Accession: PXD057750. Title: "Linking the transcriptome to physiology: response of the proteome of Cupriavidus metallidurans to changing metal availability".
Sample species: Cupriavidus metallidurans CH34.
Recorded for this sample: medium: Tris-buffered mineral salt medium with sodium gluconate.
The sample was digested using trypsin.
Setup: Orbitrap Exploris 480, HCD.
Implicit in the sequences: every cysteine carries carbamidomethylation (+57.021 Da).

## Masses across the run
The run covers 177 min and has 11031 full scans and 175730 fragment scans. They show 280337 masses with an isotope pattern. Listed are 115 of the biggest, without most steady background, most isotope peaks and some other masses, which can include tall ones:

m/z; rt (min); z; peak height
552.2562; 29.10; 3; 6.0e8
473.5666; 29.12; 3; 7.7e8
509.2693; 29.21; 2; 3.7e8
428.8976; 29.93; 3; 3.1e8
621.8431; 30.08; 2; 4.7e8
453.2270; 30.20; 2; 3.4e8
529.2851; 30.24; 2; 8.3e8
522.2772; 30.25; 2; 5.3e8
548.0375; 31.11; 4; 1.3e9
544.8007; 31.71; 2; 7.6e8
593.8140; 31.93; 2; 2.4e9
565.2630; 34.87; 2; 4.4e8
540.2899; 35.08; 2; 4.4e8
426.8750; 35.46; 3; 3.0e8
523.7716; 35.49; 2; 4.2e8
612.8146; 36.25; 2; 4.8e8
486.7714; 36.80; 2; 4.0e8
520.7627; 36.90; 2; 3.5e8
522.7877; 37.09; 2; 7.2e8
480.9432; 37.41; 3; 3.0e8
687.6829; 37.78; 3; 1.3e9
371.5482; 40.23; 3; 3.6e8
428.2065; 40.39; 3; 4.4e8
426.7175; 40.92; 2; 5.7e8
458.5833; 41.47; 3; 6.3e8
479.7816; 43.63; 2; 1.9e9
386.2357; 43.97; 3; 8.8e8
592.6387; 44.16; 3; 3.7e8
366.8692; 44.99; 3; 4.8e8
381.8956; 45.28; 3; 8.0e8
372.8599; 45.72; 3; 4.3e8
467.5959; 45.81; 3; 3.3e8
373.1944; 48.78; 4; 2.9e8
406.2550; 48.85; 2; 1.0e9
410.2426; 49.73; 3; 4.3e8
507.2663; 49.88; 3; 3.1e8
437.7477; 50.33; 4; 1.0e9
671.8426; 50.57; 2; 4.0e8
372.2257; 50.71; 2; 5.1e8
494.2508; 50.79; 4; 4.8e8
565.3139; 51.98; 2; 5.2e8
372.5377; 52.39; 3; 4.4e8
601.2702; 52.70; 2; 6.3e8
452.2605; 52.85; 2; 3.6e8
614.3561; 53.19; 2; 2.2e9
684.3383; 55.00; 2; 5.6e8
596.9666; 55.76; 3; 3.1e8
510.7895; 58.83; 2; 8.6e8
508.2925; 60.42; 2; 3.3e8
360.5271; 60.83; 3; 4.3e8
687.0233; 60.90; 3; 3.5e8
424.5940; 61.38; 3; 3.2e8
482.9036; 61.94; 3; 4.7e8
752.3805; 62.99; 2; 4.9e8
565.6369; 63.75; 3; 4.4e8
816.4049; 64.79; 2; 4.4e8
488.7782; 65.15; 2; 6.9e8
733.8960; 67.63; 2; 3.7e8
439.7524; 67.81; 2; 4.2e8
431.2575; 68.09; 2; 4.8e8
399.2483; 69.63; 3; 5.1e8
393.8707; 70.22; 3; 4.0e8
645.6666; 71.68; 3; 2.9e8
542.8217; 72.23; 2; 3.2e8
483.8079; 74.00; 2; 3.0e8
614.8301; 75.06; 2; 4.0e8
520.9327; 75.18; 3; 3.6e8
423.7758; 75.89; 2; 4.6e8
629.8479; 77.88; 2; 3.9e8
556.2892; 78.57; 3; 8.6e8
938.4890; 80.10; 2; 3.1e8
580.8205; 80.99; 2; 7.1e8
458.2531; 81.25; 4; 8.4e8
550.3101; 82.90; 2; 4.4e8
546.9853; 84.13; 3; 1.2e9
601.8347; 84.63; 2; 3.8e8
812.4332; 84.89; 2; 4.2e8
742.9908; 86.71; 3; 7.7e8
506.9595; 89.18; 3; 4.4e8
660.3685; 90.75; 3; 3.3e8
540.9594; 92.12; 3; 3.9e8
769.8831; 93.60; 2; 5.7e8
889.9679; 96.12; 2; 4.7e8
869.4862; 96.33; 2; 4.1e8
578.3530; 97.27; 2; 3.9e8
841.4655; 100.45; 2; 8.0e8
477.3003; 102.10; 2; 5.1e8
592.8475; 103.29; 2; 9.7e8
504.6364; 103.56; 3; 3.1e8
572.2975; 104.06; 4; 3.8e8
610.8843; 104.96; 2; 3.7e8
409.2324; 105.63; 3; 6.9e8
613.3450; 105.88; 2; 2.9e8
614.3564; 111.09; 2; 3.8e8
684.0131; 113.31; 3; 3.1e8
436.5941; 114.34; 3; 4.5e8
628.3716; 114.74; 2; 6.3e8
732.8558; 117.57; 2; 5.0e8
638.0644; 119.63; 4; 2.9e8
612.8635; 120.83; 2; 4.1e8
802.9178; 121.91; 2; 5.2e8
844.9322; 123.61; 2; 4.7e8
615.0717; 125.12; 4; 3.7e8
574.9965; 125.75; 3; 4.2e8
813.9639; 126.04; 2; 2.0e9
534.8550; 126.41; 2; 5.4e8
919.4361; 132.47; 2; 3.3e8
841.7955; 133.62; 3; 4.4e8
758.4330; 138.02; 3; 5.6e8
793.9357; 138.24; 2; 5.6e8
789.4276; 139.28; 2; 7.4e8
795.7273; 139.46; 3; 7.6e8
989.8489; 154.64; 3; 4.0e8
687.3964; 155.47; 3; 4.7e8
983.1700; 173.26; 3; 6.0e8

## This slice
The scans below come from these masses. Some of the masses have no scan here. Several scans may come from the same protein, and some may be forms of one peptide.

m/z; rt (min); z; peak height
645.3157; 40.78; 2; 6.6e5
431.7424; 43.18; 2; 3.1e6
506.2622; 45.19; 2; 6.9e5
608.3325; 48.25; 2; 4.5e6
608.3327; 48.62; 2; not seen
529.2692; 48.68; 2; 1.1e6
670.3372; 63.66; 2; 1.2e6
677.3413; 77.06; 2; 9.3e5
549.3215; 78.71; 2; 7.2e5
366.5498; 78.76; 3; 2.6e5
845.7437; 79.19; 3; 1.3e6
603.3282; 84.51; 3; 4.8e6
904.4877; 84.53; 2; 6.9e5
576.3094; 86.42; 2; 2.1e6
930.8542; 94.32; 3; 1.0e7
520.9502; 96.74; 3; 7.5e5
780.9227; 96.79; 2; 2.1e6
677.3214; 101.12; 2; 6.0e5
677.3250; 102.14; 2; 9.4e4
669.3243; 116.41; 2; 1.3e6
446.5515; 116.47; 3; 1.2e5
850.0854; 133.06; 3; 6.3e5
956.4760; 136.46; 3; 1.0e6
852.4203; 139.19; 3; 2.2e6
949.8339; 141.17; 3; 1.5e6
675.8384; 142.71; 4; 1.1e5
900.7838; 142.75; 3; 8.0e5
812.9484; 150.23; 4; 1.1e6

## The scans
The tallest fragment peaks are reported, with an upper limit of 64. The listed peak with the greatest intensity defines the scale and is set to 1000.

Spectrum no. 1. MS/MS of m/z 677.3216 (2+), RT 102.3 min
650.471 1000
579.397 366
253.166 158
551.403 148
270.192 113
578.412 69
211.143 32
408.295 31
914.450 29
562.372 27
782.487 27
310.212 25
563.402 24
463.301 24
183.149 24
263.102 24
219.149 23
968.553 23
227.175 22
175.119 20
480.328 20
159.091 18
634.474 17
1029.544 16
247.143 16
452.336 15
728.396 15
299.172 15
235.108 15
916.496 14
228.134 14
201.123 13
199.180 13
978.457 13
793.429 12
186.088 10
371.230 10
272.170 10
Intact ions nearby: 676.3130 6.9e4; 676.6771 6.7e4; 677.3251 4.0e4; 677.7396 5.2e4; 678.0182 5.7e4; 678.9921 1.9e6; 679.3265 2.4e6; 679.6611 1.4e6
Identified fragments:
| m/z | ion |
|---|---|
| 175.12 | y1 |
| 235.11 | a2 |
| 263.10 | b2 |
| 270.19 | y2-H2O |
| 728.40 | y6-CH4SO |
| 978.46 | y8 |
Proposed peptides:
#1 FDLGEDIEM[Oxidation]LR (0.90)

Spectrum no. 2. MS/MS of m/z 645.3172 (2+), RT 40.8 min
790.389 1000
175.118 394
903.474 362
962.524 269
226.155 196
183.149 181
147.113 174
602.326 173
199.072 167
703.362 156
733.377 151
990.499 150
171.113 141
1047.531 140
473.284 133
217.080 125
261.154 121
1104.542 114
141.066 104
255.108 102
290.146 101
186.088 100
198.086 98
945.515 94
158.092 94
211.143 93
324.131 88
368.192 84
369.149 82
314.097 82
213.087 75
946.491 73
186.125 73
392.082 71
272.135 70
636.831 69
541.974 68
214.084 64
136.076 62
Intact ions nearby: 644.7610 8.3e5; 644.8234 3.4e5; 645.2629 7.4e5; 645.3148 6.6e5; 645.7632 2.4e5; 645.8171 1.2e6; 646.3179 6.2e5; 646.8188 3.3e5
Identified fragments:
| m/z | ion |
|---|---|
| 158.09 | a3 |
| 171.11 | IG internal |
| 175.12 | y1 |
| 186.09 | b3 |
| 369.15 | b6-H2O |
| 473.28 | y4 |
| 602.33 | y5 |
| 733.38 | y6 |
| 790.39 | y7 |
| 903.47 | y8 |
| 990.50 | y9 |
| 1047.53 | y10 |
| 1104.54 | y11 |
Proposed peptides:
#1 GGAGGSIGMEQVAR (0.99)

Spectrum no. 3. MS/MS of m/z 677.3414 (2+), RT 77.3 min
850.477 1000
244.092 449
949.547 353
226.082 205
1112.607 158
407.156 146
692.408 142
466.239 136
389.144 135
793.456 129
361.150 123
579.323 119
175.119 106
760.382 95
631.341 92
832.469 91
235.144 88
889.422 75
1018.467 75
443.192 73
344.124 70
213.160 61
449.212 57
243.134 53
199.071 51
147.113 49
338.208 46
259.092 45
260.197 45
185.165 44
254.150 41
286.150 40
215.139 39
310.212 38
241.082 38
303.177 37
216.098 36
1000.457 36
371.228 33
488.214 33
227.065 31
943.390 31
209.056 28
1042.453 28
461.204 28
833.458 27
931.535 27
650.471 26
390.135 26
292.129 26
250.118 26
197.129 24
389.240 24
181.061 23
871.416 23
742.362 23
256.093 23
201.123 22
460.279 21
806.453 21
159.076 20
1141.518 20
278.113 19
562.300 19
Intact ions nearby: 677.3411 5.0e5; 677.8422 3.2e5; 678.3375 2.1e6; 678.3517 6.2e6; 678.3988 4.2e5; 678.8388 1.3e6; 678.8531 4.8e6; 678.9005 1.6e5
Identified fragments:
| m/z | ion |
|---|---|
| 147.11 | y1 |
Proposed peptides:
#1 DCAAVILYTAEK (0.55)
#2 anything else (0.45)

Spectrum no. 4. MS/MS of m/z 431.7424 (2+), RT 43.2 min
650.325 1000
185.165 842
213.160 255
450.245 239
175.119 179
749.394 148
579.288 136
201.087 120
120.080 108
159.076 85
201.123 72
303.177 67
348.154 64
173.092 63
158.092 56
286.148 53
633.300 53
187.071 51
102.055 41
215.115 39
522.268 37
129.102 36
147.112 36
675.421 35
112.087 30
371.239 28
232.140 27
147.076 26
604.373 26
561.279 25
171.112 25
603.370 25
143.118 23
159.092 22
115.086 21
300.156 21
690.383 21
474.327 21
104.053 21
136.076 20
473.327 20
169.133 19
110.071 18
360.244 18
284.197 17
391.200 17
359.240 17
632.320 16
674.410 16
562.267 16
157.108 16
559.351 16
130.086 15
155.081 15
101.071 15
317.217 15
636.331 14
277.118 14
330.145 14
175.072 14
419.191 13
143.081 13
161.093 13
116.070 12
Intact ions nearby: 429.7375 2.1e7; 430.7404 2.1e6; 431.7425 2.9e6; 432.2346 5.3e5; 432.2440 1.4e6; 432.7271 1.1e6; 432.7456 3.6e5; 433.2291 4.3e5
Identified fragments:
| m/z | ion |
|---|---|
| 102.06 | imm. E |
| 112.09 | imm. R-NH3 |
| 120.08 | imm. F |
| 143.12 | VA-CO internal |
| 157.11 | y1-H2O |
| 158.09 | y1-NH3 |
| 171.11 | VA internal |
| 173.09 | AE-CO internal |
| 175.12 | y1 |
| 185.17 | a2 |
| 201.09 | AE internal |
| 213.16 | b2 |
| 215.12 | y2-NH3 |
| 232.14 | y2 |
| 277.12 | EF internal |
| 284.20 | b3 |
| 286.15 | y3-NH3 |
| 300.16 | VAE internal |
| 303.18 | y3 |
| 330.15 | AEF-H2O internal |
| 348.15 | AEF internal |
| 419.19 | AEFA internal |
| 450.25 | y4 |
| 561.28 | y5-H2O |
| 562.27 | y5-NH3 |
| 579.29 | y5 |
| 632.32 | y6-H2O |
| 633.30 | y6-NH3 |
| 650.33 | y6 |
| 749.39 | y7 |
Proposed peptides:
#1 LVAEFAGR (0.99)

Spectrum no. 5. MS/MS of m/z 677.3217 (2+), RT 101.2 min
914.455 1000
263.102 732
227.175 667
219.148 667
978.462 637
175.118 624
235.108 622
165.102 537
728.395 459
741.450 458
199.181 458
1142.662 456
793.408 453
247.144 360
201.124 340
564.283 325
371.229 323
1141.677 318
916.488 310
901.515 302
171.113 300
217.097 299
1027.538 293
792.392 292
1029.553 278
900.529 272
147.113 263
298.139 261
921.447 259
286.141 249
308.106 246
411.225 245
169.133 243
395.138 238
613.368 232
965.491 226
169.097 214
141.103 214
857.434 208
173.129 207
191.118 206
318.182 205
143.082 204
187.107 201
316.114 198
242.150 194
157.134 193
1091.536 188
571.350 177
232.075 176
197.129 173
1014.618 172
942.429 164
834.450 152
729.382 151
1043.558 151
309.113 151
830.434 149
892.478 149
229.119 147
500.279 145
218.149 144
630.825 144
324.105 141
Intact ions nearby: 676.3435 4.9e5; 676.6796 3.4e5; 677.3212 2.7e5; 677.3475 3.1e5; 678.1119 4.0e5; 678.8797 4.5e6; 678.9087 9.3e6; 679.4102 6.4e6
Same precursor as scan 1. Recurring here: scan 1's b2, y1 and y8.
Identified fragments:
| m/z | ion |
|---|---|
| 175.12 | y1 |
| 235.11 | a2 |
| 263.10 | b2 |
| 500.28 | y4-CH4SO |
| 564.28 | y4 |
| 613.37 | y5-CH4SO |
| 728.40 | y6-CH4SO |
| 792.39 | y6 |
| 857.43 | y7-CH4SO |
| 914.46 | y8-CH4SO |
| 921.45 | y7 |
| 978.46 | y8 |
| 1027.54 | y9-CH4SO |
| 1091.54 | y9 |
Proposed peptides:
#1 FDLGEDIEM[Oxidation]LR (0.99)

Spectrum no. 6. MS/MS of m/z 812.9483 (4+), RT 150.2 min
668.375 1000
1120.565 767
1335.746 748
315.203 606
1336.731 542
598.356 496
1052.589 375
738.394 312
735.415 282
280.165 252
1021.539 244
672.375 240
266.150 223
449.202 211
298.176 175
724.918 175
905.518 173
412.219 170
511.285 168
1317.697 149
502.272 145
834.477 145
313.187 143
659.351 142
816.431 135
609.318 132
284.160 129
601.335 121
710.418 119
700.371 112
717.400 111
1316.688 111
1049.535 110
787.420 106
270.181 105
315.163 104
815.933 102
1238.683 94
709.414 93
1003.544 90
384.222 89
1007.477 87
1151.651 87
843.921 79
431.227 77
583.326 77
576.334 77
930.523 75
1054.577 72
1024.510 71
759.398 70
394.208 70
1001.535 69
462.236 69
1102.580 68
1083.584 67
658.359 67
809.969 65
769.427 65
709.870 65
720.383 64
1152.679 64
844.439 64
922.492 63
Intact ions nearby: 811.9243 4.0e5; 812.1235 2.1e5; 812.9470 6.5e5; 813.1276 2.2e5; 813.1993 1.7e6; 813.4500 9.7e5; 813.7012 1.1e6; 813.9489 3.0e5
Identified fragments:
| m/z | ion |
|---|---|
| 266.15 | PSV-H2O internal |
| 270.18 | VVA internal |
| 284.16 | PSV internal |
| 298.18 | y3-NH3 |
| 313.19 | NVV internal |
| 315.20 | y3 |
| 384.22 | NVVA internal |
| 412.22 | PVTN internal |
| 431.23 | PSVF internal |
| 449.20 | b4 |
| 462.24 | KDFA internal |
| 511.29 | PVTNV internal |
| 576.33 | y11++ |
| 598.36 | y6 |
| 601.34 | PIKDF internal |
| 609.32 | b11++ |
| 659.35 | b6 |
| 668.38 | y13++ |
| 672.38 | PIKDFA internal |
| 700.37 | b13-H2O++ |
| 710.42 | y21+++ |
| 717.40 | y7-H2O |
| 724.92 | y14++ |
| 735.42 | y7 |
| 769.43 | b7-H2O |
| 809.97 | y16++ |
| 815.93 | b15++ |
| 816.43 | b15++ iso1 |
| 834.48 | y8 |
| 905.52 | y9 |
| 1021.54 | a9 |
| 1049.54 | b9 |
| 1052.59 | y10 |
| 1120.57 | b10 |
| 1151.65 | y11 |
| 1238.68 | y12 |
| 1316.69 | b12 |
| 1317.70 | b25-NH3++ |
| 1335.75 | y13 |
Proposed peptides:
#1 LGYDPIKDFAPVTNVVAIPSVFAVHPSVPAK (0.99)

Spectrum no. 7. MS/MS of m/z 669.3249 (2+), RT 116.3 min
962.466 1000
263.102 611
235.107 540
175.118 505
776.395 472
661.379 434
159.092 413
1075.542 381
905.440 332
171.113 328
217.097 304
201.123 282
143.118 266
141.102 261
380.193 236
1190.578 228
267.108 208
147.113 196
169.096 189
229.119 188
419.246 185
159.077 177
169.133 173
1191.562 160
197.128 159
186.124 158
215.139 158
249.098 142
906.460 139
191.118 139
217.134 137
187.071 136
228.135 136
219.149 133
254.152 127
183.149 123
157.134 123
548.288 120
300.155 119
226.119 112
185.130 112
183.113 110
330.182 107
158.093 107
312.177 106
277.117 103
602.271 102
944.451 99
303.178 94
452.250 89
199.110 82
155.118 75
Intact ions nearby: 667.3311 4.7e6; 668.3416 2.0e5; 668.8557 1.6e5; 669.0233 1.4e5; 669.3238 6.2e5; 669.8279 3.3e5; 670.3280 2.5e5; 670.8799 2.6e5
Relative to scan 1, this peptide measures about 15.99 Da lighter. The peaks in common include scan 1's b2 and y1. Shifted by that mass: that scan's y8 to 962.47.
Identified fragments:
| m/z | ion |
|---|---|
| 143.12 | LG-CO internal |
| 158.09 | y1-NH3 |
| 159.08 | GE-CO internal |
| 171.11 | LG internal |
| 175.12 | y1 |
| 187.07 | GE internal |
| 201.12 | DL-CO internal |
| 229.12 | DL internal |
| 235.11 | a2 |
| 263.10 | b2 |
| 300.16 | LGE internal |
| 380.19 | y6-NH3++ |
| 419.25 | y3 |
| 548.29 | y4 |
| 661.38 | y5 |
| 776.40 | y6 |
| 905.44 | y7 |
| 944.45 | y8-H2O |
| 962.47 | y8 |
| 1075.54 | y9 |
| 1190.58 | y10 |
Proposed peptides:
#1 FDLGEDIEMLR (0.99)

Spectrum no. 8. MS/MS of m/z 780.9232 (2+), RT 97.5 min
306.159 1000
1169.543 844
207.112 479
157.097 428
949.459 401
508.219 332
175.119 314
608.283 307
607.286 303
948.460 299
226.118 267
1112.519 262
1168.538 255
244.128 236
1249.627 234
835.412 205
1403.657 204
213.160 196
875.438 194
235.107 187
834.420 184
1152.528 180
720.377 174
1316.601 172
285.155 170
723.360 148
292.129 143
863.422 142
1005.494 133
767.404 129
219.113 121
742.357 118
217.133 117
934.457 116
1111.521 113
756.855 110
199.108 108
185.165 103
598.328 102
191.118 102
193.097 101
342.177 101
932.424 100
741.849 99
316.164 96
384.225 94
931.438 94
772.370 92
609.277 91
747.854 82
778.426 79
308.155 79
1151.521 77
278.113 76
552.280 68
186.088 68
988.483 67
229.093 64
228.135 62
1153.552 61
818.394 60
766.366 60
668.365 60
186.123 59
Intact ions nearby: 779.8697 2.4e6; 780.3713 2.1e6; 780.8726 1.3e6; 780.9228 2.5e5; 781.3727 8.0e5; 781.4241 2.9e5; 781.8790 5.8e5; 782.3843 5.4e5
Identified fragments:
| m/z | ion |
|---|---|
| 175.12 | y1 |
| 185.17 | a2 |
| 213.16 | b2 |
| 316.16 | y3-NH3 |
| 863.42 | y9 |
| 934.46 | y10 |
| 1005.49 | y11 |
| 1249.63 | y13 |
Proposed peptides:
#1 LVVPFAAGGSTDLSAR (0.90)
Probably mixed in: GVSFGYNNLVSDMR, charge 2, m/z 779.87; its peaks: b2 157.10, b3 244.13, y2 306.16, y4 508.22, y5 607.29, y8 948.46, y9 1111.52, y10 1168.54

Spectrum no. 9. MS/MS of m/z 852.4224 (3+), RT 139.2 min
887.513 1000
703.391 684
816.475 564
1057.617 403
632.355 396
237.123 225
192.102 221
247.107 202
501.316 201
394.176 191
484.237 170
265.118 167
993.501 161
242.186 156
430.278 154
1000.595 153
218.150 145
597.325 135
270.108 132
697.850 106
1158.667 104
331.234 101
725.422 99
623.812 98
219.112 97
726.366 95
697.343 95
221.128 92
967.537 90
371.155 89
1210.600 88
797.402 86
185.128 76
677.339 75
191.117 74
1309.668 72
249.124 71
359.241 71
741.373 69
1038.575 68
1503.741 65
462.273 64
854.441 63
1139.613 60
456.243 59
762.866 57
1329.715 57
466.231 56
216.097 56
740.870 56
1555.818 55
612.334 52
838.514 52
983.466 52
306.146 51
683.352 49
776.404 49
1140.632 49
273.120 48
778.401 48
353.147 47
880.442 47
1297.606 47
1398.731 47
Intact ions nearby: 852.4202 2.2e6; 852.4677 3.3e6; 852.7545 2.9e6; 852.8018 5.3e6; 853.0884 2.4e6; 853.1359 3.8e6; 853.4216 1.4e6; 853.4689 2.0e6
Identified fragments:
| m/z | ion |
|---|---|
| 218.15 | y2 |
| 237.12 | a2 |
| 247.11 | b2-H2O |
| 265.12 | b2 |
| 331.23 | y3 |
| 394.18 | b3-H2O |
| 462.27 | y4 |
| 854.44 | y7 |
| 983.47 | y8 |
| 993.50 | y19++ |
| 1210.60 | y10 |
| 1309.67 | y11 |
| 1503.74 | y13 |
Proposed peptides:
#1 YTFASPGAGSLGHVNIENFMMLAK (0.90)
Probably mixed in: IKPGDTLIEATSGNTGIALAMAAAIR, charge 3, m/z 852.47; its peaks: b2 242.19, y3 359.24, y4 430.28, y5 501.32, b6 612.33, y6 632.36, y7 703.39, b7 725.42, y8 816.48, y9 887.51, y10 1000.60, y11 1057.62, y12 1158.67

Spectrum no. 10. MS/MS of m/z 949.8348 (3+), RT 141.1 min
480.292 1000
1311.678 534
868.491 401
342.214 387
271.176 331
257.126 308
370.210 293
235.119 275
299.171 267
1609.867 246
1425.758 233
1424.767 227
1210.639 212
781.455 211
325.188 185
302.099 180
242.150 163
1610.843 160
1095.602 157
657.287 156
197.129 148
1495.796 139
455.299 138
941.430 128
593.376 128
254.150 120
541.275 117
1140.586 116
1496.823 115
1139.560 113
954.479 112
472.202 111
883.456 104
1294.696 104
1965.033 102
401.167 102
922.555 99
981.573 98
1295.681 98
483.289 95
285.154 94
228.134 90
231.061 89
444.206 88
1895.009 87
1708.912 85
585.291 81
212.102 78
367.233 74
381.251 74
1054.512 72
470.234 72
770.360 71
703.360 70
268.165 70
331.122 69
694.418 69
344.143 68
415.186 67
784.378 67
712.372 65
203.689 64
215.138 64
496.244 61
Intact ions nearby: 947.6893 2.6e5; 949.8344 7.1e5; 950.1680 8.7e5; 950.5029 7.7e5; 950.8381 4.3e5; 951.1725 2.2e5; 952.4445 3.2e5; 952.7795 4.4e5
Identified fragments:
| m/z | ion |
|---|---|
| 197.13 | IT-H2O internal |
| 215.14 | IT internal |
| 228.13 | QV internal |
| 231.06 | N[Deamidated]D internal |
| 235.12 | PH internal |
| 242.15 | AGL internal |
| 257.13 | AGQ internal |
| 271.18 | a4 |
| 285.15 | GQV internal |
| 299.17 | b4 |
| 302.10 | N[Deamidated]DA internal |
| 331.12 | TDN internal |
| 342.21 | a5 |
| 344.14 | LN[Deamidated]D internal |
| 370.21 | b5 |
| 401.17 | N[Deamidated]DAV internal |
| 444.21 | ITDN internal |
| 455.30 | a6 |
| 480.29 | y4 |
| 483.29 | b6 |
| 593.38 | y5 |
| 694.42 | y6 |
| 781.46 | y7 |
| 784.38 | b9 |
| 868.49 | y8 |
| 883.46 | b10 |
| 954.48 | b11 |
| 981.57 | y9 |
| 1095.60 | y10 |
| 1139.56 | b13 |
| 1210.64 | y11 |
| 1311.68 | y12 |
| 1424.77 | y13 |
| 1495.80 | y14 |
| 1609.87 | y15 |
| 1708.91 | y16 |
| 1965.03 | y19 |
Proposed peptides:
#1 GAGLALN[Deamidated]DAVAGQVNAITDNLSSTLPHVK (0.90)

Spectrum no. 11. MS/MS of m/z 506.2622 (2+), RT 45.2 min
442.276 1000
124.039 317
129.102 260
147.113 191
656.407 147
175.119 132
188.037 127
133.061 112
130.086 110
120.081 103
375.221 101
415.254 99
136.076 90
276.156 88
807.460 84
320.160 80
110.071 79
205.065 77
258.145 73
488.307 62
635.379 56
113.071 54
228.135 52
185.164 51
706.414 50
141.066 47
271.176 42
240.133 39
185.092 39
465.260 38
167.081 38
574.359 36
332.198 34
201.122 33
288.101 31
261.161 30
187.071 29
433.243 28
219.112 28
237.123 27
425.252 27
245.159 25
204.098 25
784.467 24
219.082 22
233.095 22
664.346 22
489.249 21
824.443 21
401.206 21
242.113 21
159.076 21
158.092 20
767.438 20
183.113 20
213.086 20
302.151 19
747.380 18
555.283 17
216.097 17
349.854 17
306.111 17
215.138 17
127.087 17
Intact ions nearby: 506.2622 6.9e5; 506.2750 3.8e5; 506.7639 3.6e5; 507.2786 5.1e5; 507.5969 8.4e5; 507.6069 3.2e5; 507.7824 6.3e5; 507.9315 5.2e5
Identified fragments:
| m/z | ion |
|---|---|
| 120.08 | imm. F |
| 129.10 | y1-H2O |
| 130.09 | y1-NH3 |
| 141.07 | b2-CH4SO |
| 147.11 | y1 |
| 205.07 | b2 |
| 242.11 | b3-CH4SO |
| 258.15 | y2-H2O |
| 276.16 | y2 |
| 288.10 | b3-H2O |
| 302.15 | TAF-H2O internal |
| 306.11 | b3 |
| 320.16 | TAF internal |
| 332.20 | AFI internal |
| 375.22 | y3 |
| 433.24 | TAFI internal |
| 488.31 | y4 |
| 635.38 | y5 |
| 706.41 | y6 |
| 807.46 | y7 |
Proposed peptides:
#1 GM[Oxidation]TAFIVEK (0.99)

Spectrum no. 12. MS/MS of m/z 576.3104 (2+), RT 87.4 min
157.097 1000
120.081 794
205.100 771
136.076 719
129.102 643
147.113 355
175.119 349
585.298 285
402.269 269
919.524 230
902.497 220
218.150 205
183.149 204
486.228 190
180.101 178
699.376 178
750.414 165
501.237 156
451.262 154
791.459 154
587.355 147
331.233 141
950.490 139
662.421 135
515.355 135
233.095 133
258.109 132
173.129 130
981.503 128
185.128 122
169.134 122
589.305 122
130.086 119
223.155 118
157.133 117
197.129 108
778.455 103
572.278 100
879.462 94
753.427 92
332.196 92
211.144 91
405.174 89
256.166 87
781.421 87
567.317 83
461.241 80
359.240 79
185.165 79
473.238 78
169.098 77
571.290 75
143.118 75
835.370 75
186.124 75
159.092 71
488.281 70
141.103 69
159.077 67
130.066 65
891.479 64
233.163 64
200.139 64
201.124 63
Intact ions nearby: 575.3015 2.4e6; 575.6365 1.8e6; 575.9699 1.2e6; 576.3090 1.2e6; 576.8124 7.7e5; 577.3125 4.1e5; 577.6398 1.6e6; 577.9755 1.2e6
Identified fragments:
| m/z | ion |
|---|---|
| 120.08 | imm. F |
| 129.10 | y1-H2O |
| 130.09 | y1-NH3 |
| 147.11 | y1 |
| 200.14 | y2-H2O |
| 201.12 | y2-NH3 |
| 205.10 | a2 |
| 218.15 | y2 |
| 233.10 | b2 |
| 256.17 | ALA internal |
| 331.23 | y3 |
| 332.20 | FIA internal |
| 402.27 | y4 |
| 405.17 | QEF internal |
| 451.26 | y8-H2O++ |
| 461.24 | EFIA internal |
| 515.36 | y5 |
| 662.42 | y6 |
| 791.46 | y7 |
| 902.50 | y8-NH3 |
| 919.52 | y8 |
Proposed peptides:
#1 TMQEFIALAK (0.99)

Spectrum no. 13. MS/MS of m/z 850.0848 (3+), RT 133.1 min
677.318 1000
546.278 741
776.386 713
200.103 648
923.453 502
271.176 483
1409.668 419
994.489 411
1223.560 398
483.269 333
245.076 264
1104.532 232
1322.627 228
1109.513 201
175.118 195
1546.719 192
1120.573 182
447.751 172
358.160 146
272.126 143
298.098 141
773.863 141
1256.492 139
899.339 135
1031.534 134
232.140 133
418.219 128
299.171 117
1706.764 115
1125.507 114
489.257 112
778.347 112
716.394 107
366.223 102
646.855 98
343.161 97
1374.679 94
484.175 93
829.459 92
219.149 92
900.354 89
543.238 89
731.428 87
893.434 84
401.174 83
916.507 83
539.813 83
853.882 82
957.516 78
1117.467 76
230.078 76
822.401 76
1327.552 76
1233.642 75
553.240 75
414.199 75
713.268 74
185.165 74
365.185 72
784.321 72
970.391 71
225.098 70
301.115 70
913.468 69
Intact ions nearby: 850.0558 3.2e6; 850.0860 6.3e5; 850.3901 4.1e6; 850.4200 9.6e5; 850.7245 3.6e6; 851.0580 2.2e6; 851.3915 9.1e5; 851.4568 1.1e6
Identified fragments:
| m/z | ion |
|---|---|
| 185.17 | a2 |
| 365.19 | y3 |
| 822.40 | y8 |
| 893.43 | y9 |
| 913.47 | b9 |
| 1104.53 | y11 |
Proposed peptides:
#1 LVSGEWIGALAMSEPNAGSDVVSMK (0.60)
#2 anything else (0.40)
Probably mixed in: AAGVDEIWCHSVNDAFVMGAWGR, charge 3, m/z 850.06; its peaks: y1 175.12, b3 200.10, y2 232.14, b4 299.17, b5 414.20, y3 418.22, y4 489.26, b6 543.24, y5 546.28, y6 677.32, y7 776.39, y8 923.45, y9 994.49, y10 1109.51, y11 1223.56, y12 1322.63, y13 1409.67, y14 1546.72

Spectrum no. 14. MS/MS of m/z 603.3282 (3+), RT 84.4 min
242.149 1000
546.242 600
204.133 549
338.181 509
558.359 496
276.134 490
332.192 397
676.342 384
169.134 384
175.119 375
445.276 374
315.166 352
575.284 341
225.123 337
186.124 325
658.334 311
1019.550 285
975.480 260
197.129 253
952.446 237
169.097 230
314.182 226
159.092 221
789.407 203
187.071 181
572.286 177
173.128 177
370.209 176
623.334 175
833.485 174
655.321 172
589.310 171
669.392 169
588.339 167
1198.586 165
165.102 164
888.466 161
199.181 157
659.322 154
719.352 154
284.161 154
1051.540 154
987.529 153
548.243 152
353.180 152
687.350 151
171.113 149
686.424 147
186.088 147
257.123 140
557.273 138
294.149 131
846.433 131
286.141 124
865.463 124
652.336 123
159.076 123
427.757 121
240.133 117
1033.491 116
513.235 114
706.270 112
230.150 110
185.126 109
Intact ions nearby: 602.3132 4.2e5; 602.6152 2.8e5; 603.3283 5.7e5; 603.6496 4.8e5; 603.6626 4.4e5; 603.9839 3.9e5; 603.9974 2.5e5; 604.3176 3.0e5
Identified fragments:
| m/z | ion |
|---|---|
| 186.12 | y2-H2O |
| 204.13 | y2 |
| 240.13 | b2-NH3 |
| 314.18 | y3-H2O |
| 315.17 | y3-NH3 |
| 332.19 | y3 |
| 445.28 | y4 |
| 558.36 | y5 |
| 572.29 | b5-NH3 |
| 589.31 | b5 |
| 658.33 | b6-H2O |
| 659.32 | b6-NH3 |
| 669.39 | y6-NH3 |
| 676.34 | b6 |
| 686.42 | y6 |
| 833.49 | y7 |
| 846.43 | b8 |
| 975.48 | b9 |
| 1019.55 | y9 |
Proposed peptides:
#1 KQFGQSIGEFQLIQGK (0.99)

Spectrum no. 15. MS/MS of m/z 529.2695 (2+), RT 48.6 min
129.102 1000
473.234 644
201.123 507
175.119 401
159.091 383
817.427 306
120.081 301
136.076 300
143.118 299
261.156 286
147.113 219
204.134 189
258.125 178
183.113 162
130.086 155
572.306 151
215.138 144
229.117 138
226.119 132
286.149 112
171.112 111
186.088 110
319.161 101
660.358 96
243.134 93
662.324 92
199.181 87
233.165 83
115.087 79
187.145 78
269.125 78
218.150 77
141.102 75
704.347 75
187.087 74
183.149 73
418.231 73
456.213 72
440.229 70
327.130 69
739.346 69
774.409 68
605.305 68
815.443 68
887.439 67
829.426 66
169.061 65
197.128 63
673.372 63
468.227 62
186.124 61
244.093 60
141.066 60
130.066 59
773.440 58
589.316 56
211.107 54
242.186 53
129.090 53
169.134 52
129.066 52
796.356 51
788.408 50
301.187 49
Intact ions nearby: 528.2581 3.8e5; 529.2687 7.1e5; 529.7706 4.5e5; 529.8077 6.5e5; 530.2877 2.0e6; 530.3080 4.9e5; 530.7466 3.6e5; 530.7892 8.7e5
Identified fragments:
| m/z | ion |
|---|---|
| 129.10 | y1-H2O |
| 130.09 | y1-NH3 |
| 147.11 | y1 |
| 159.09 | imm. W |
| 201.12 | a2 |
| 211.11 | b2-H2O |
| 229.12 | b2 |
| 261.16 | y2 |
| 327.13 | PDN internal |
| 456.21 | y4-NH3 |
| 468.23 | b4-H2O |
| 473.23 | y4 |
| 572.31 | y5 |
| 829.43 | y7 |
Proposed peptides:
#1 EVAWVPDNK (0.99)

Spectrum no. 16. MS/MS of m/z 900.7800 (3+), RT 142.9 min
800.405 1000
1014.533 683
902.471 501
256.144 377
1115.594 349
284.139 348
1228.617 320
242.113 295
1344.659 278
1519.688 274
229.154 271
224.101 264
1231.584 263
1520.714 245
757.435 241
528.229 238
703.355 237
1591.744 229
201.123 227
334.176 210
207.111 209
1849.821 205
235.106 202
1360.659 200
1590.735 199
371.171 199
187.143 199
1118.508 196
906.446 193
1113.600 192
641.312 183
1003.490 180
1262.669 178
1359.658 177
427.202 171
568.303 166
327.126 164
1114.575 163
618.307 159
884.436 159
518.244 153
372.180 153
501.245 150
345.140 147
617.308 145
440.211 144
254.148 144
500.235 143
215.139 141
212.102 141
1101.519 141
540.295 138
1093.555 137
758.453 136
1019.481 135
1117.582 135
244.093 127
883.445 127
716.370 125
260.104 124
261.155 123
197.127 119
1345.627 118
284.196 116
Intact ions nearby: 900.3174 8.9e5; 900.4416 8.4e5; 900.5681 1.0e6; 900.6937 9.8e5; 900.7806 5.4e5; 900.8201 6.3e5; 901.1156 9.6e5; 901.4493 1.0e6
Identified fragments:
| m/z | ion |
|---|---|
| 212.10 | GGP internal |
| 254.15 | GPV internal |
| 284.20 | b3 |
| 427.20 | y3 |
| 540.30 | y4 |
| 703.36 | y5 |
| 800.41 | y6 |
| 883.45 | y7-H2O |
| 884.44 | y7-NH3 |
| 1014.53 | y8 |
| 1093.56 | b12-NH3 |
| 1113.60 | y9 |
| 1228.62 | y10 |
| 1359.66 | y11 |
| 1360.66 | y11 iso1 |
| 1519.69 | y12 |
| 1590.74 | y13 |
| 1591.74 | y13 iso1 |
| 1849.82 | y15 |
Proposed peptides:
#1 AVLSGGPVGIMQACMDVITPYIHDR (0.99)

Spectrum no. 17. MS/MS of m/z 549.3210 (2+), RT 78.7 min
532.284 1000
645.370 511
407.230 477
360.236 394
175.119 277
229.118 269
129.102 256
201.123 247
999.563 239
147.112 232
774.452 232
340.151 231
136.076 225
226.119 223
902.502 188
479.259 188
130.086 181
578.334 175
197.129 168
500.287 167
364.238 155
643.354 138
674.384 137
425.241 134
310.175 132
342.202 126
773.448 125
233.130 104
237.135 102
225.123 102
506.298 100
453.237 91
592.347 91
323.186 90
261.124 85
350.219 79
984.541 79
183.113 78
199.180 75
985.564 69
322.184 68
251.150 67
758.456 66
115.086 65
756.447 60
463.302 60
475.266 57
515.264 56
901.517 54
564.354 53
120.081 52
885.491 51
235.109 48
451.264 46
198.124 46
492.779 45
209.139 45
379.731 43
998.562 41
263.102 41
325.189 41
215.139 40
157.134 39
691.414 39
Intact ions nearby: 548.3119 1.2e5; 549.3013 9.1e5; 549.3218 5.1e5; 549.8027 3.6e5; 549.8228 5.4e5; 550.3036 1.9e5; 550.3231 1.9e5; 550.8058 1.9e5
Identified fragments:
| m/z | ion |
|---|---|
| 129.10 | y1-H2O |
| 130.09 | y1-NH3 |
| 136.08 | imm. Y |
| 147.11 | y1 |
| 201.12 | a2 |
| 229.12 | b2 |
| 310.18 | y2 |
| 322.18 | y5++ |
| 342.20 | b3 |
| 350.22 | LHV internal |
| 407.23 | y3 |
| 463.30 | LLHV internal |
| 479.26 | DLLH internal |
| 492.78 | y8++ |
| 506.30 | y4 |
| 564.35 | a5 |
| 592.35 | b5 |
| 643.35 | y5 |
| 691.41 | b6 |
| 756.45 | y6 |
| 984.54 | y8 |
Proposed peptides:
#1 IDLLHVPYK (0.98)

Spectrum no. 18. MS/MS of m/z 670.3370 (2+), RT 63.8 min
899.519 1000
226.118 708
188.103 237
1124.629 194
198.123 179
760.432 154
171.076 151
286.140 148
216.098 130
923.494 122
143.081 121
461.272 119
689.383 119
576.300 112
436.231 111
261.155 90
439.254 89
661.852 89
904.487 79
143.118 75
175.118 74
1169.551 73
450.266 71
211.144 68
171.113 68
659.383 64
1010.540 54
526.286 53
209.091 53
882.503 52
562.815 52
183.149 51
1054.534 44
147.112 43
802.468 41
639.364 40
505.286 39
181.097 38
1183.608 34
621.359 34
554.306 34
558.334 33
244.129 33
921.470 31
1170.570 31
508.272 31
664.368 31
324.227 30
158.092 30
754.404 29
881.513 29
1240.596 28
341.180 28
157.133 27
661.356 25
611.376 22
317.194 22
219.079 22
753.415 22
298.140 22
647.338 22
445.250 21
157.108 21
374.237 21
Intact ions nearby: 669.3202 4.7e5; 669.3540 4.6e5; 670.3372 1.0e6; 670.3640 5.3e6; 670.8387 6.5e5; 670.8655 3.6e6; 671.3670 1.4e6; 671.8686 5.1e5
Identified fragments:
| m/z | ion |
|---|---|
| 143.12 | a2 |
| 157.11 | y1-H2O |
| 158.09 | y1-NH3 |
| 171.11 | b2 |
| 175.12 | y1 |
| 286.14 | b3 |
| 317.19 | y3 |
| 445.25 | y4 |
| 558.33 | y5 |
| 659.38 | y6 |
| 760.43 | y7 |
| 923.49 | y8 |
| 1054.53 | y9 |
| 1169.55 | y10 |
| 1240.60 | y11 |
Proposed peptides:
#1 VADMYTTLQAAR (0.99)

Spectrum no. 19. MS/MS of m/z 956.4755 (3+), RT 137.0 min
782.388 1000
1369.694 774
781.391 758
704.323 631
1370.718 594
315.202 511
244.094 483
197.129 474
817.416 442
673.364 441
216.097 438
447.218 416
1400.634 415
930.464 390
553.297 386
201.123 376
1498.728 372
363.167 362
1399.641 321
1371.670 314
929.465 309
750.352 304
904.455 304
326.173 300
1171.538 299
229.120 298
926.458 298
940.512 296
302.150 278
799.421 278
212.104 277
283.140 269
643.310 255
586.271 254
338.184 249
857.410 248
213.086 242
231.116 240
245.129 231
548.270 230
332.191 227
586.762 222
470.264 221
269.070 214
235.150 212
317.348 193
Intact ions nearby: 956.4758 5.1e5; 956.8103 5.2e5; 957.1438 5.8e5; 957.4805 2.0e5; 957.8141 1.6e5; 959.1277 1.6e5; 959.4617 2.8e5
Identified fragments:
| m/z | ion |
|---|---|
| 201.12 | y2-NH3 |
| 326.17 | EVP internal |
| 332.19 | y4 |
| 447.22 | y5 |
| 470.26 | ENIL internal |
| 553.30 | PVENI internal |
| 586.27 | b11++ |
| 704.32 | y8 |
| 781.39 | b8 |
| 799.42 | y16++ |
| 817.42 | y9 |
| 1171.54 | b11 |
| 1369.69 | y14 |
| 1399.64 | b13 |
| 1400.63 | b13 iso1 |
| 1498.73 | b14 |
Proposed peptides:
#1 GSHTGELVFQDVEVPVENILGAEN[Deamidated]GGAK (0.90)

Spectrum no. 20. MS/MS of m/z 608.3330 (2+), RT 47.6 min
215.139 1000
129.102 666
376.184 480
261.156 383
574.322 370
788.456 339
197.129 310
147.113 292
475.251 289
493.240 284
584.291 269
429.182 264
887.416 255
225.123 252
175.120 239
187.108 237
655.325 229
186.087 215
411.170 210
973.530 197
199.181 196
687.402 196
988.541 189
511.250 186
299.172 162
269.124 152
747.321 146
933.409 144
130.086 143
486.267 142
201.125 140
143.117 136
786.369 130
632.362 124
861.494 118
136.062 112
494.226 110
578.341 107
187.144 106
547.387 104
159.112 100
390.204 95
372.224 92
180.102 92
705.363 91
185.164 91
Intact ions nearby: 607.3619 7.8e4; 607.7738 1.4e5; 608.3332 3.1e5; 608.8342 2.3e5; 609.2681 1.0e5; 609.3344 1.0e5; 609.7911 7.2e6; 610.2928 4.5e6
Identified fragments:
| m/z | ion |
|---|---|
| 129.10 | y1-H2O |
| 130.09 | y1-NH3 |
| 147.11 | y1 |
| 186.09 | GQ internal |
| 215.14 | a2 |
| 225.12 | b2-H2O |
| 261.16 | y2 |
| 299.17 | LGQ internal |
| 376.18 | y3 |
| 475.25 | y4 |
| 511.25 | b5-H2O |
| 574.32 | y5 |
| 687.40 | y6 |
| 788.46 | y7 |
| 973.53 | y9 |
Proposed peptides:
#1 ELGQTIVVDNK (0.99)

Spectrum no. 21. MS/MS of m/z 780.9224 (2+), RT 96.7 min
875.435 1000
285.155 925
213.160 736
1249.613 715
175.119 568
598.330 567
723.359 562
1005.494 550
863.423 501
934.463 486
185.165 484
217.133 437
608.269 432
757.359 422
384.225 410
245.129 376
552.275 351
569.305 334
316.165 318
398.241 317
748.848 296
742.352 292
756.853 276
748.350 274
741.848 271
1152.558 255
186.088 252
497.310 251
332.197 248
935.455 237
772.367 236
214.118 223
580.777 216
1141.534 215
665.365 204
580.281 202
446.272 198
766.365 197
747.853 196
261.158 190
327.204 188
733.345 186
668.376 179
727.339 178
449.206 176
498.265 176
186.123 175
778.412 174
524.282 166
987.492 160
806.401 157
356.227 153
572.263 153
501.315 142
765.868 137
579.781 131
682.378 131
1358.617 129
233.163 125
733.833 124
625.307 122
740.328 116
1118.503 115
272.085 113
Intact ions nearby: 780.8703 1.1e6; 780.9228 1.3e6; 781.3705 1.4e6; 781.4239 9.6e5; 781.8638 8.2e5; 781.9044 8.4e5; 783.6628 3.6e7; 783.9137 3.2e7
The same precursor as scan 8. Recurring here: scan 8's b2, y1, y9, y10, y11 and y13.
Identified fragments:
| m/z | ion |
|---|---|
| 175.12 | y1 |
| 185.17 | a2 |
| 186.09 | AGG internal |
| 213.16 | b2 |
| 316.17 | y3-NH3 |
| 446.27 | y4 |
| 625.31 | y13++ |
| 806.40 | y8 |
| 863.42 | y9 |
| 934.46 | y10 |
| 987.49 | y11-H2O |
| 1005.49 | y11 |
| 1152.56 | y12 |
| 1249.61 | y13 |
Proposed peptides:
#1 LVVPFAAGGSTDLSAR (0.99)

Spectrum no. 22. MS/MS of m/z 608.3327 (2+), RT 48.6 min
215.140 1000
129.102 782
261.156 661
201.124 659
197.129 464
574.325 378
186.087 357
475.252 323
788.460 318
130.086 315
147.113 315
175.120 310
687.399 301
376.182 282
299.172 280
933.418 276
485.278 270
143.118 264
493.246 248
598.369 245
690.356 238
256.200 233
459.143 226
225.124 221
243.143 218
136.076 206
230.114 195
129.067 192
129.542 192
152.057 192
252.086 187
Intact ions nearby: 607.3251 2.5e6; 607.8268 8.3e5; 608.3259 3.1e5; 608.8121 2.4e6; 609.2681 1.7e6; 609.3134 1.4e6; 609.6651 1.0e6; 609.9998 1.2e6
The same precursor as scan 20. The peaks in common include that scan's y1, y2, y3, y4, y5, y6 and y7.
Identified fragments:
| m/z | ion |
|---|---|
| 129.10 | y1-H2O |
| 130.09 | y1-NH3 |
| 147.11 | y1 |
| 215.14 | a2 |
| 225.12 | b2-H2O |
| 261.16 | y2 |
| 299.17 | LGQ internal |
| 376.18 | y3 |
| 475.25 | y4 |
| 574.33 | y5 |
| 687.40 | y6 |
| 788.46 | y7 |
Proposed peptides:
#1 ELGQTIVVDNK (0.99)

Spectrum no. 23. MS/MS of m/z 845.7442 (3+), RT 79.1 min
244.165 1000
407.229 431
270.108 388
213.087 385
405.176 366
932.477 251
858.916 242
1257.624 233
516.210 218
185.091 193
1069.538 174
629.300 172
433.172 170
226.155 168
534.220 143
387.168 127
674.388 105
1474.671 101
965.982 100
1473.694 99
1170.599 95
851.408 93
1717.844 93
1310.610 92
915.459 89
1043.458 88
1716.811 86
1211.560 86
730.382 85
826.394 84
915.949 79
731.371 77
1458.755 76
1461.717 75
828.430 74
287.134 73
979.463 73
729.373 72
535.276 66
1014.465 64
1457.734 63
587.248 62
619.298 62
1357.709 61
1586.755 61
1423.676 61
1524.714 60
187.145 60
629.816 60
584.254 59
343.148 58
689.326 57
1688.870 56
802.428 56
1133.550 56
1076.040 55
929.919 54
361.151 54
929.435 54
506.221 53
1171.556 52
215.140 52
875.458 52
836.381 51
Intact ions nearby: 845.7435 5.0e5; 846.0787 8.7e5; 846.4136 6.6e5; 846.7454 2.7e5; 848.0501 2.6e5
Identified fragments:
| m/z | ion |
|---|---|
| 185.09 | PD-CO internal |
| 187.15 | TI-CO internal |
| 213.09 | PD internal |
| 215.14 | TI internal |
| 226.16 | y2-H2O |
| 244.17 | y2 |
| 270.11 | PDG internal |
| 361.15 | GMAT internal |
| 407.23 | y3 |
| 433.17 | PDGY internal |
| 534.22 | PDGYT internal |
| 535.28 | y10++ |
| 587.25 | b6-H2O |
| 674.39 | y6 |
| 729.37 | y14++ |
| 858.92 | y17++ |
| 875.46 | y8 |
| 915.46 | y18++ |
| 932.48 | y9 |
| 965.98 | y19++ |
| 1069.54 | y10 |
| 1076.04 | y21++ |
| 1133.55 | y22++ |
| 1170.60 | y11 |
| 1257.62 | y12 |
| 1457.73 | y14 |
| 1716.81 | y17 |
Proposed peptides:
#1 ATPDGYTIGMATVSTHGSNPAVYPK (0.99)

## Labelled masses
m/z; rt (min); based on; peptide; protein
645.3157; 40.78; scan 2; GGAGGSIGMEQVAR; bug
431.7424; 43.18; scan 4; LVAEFAGR; bug
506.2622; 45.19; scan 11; GM[Oxidation]TAFIVEK; ivd1
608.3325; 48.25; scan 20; ELGQTIVVDNK; bug
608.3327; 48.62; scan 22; ELGQTIVVDNK; bug
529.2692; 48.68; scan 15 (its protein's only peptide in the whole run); EVAWVPDNK; yacG (rests on one peptide)
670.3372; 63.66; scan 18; VADMYTTLQAAR; ivd1
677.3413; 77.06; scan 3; DCAAVILYTAEK (uncertain); ivd1, if the peptide is right
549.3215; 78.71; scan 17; IDLLHVPYK; bug
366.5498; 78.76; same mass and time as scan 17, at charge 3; IDLLHVPYK; bug
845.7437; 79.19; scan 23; ATPDGYTIGMATVSTHGSNPAVYPK; bug
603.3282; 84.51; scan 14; KQFGQSIGEFQLIQGK; ivd1
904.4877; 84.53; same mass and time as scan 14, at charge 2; KQFGQSIGEFQLIQGK; ivd1
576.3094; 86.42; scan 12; TMQEFIALAK; bug
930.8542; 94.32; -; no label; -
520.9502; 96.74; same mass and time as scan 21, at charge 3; LVVPFAAGGSTDLSAR; bug
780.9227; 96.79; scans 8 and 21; LVVPFAAGGSTDLSAR; bug
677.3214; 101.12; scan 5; FDLGEDIEM[Oxidation]LR; ivd1
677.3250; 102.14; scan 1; FDLGEDIEM[Oxidation]LR; ivd1
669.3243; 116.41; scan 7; FDLGEDIEMLR; ivd1
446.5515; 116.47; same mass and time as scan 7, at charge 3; FDLGEDIEMLR; ivd1
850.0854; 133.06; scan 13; LVSGEWIGALAMSEPNAGSDVVSMK (uncertain); ivd1, if the peptide is right
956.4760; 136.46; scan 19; GSHTGELVFQDVEVPVENILGAEN[Deamidated]GGAK; ivd1
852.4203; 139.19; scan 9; YTFASPGAGSLGHVNIENFMMLAK; bug
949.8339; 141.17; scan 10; GAGLALN[Deamidated]DAVAGQVNAITDNLSSTLPHVK; bug
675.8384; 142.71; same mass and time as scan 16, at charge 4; AVLSGGPVGIMQACMDVITPYIHDR; ivd1
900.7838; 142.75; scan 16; AVLSGGPVGIMQACMDVITPYIHDR; ivd1
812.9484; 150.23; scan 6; LGYDPIKDFAPVTNVVAIPSVFAVHPSVPAK; bug

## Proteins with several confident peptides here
- Scans 1, 5, 7, 11, 14, 16, 18 and 19: 6 peptides of Isovaleryl-CoA dehydrogenase, mitochondrial (ivd1, Q1LS87). These scans cover residues 9-19, 186-194, 212-239 and 250-302 of its 393 residues. Scans 3 and 13 may belong here too.
- Scans 2, 4, 6, 8, 9, 10, 12, 17, 20, 21, 22 and 23: 10 peptides of Extra-cytoplasmic Solute Receptor (bug, Q1LHJ6). These scans cover residues 30-144 and 150-211 of its 320 residues.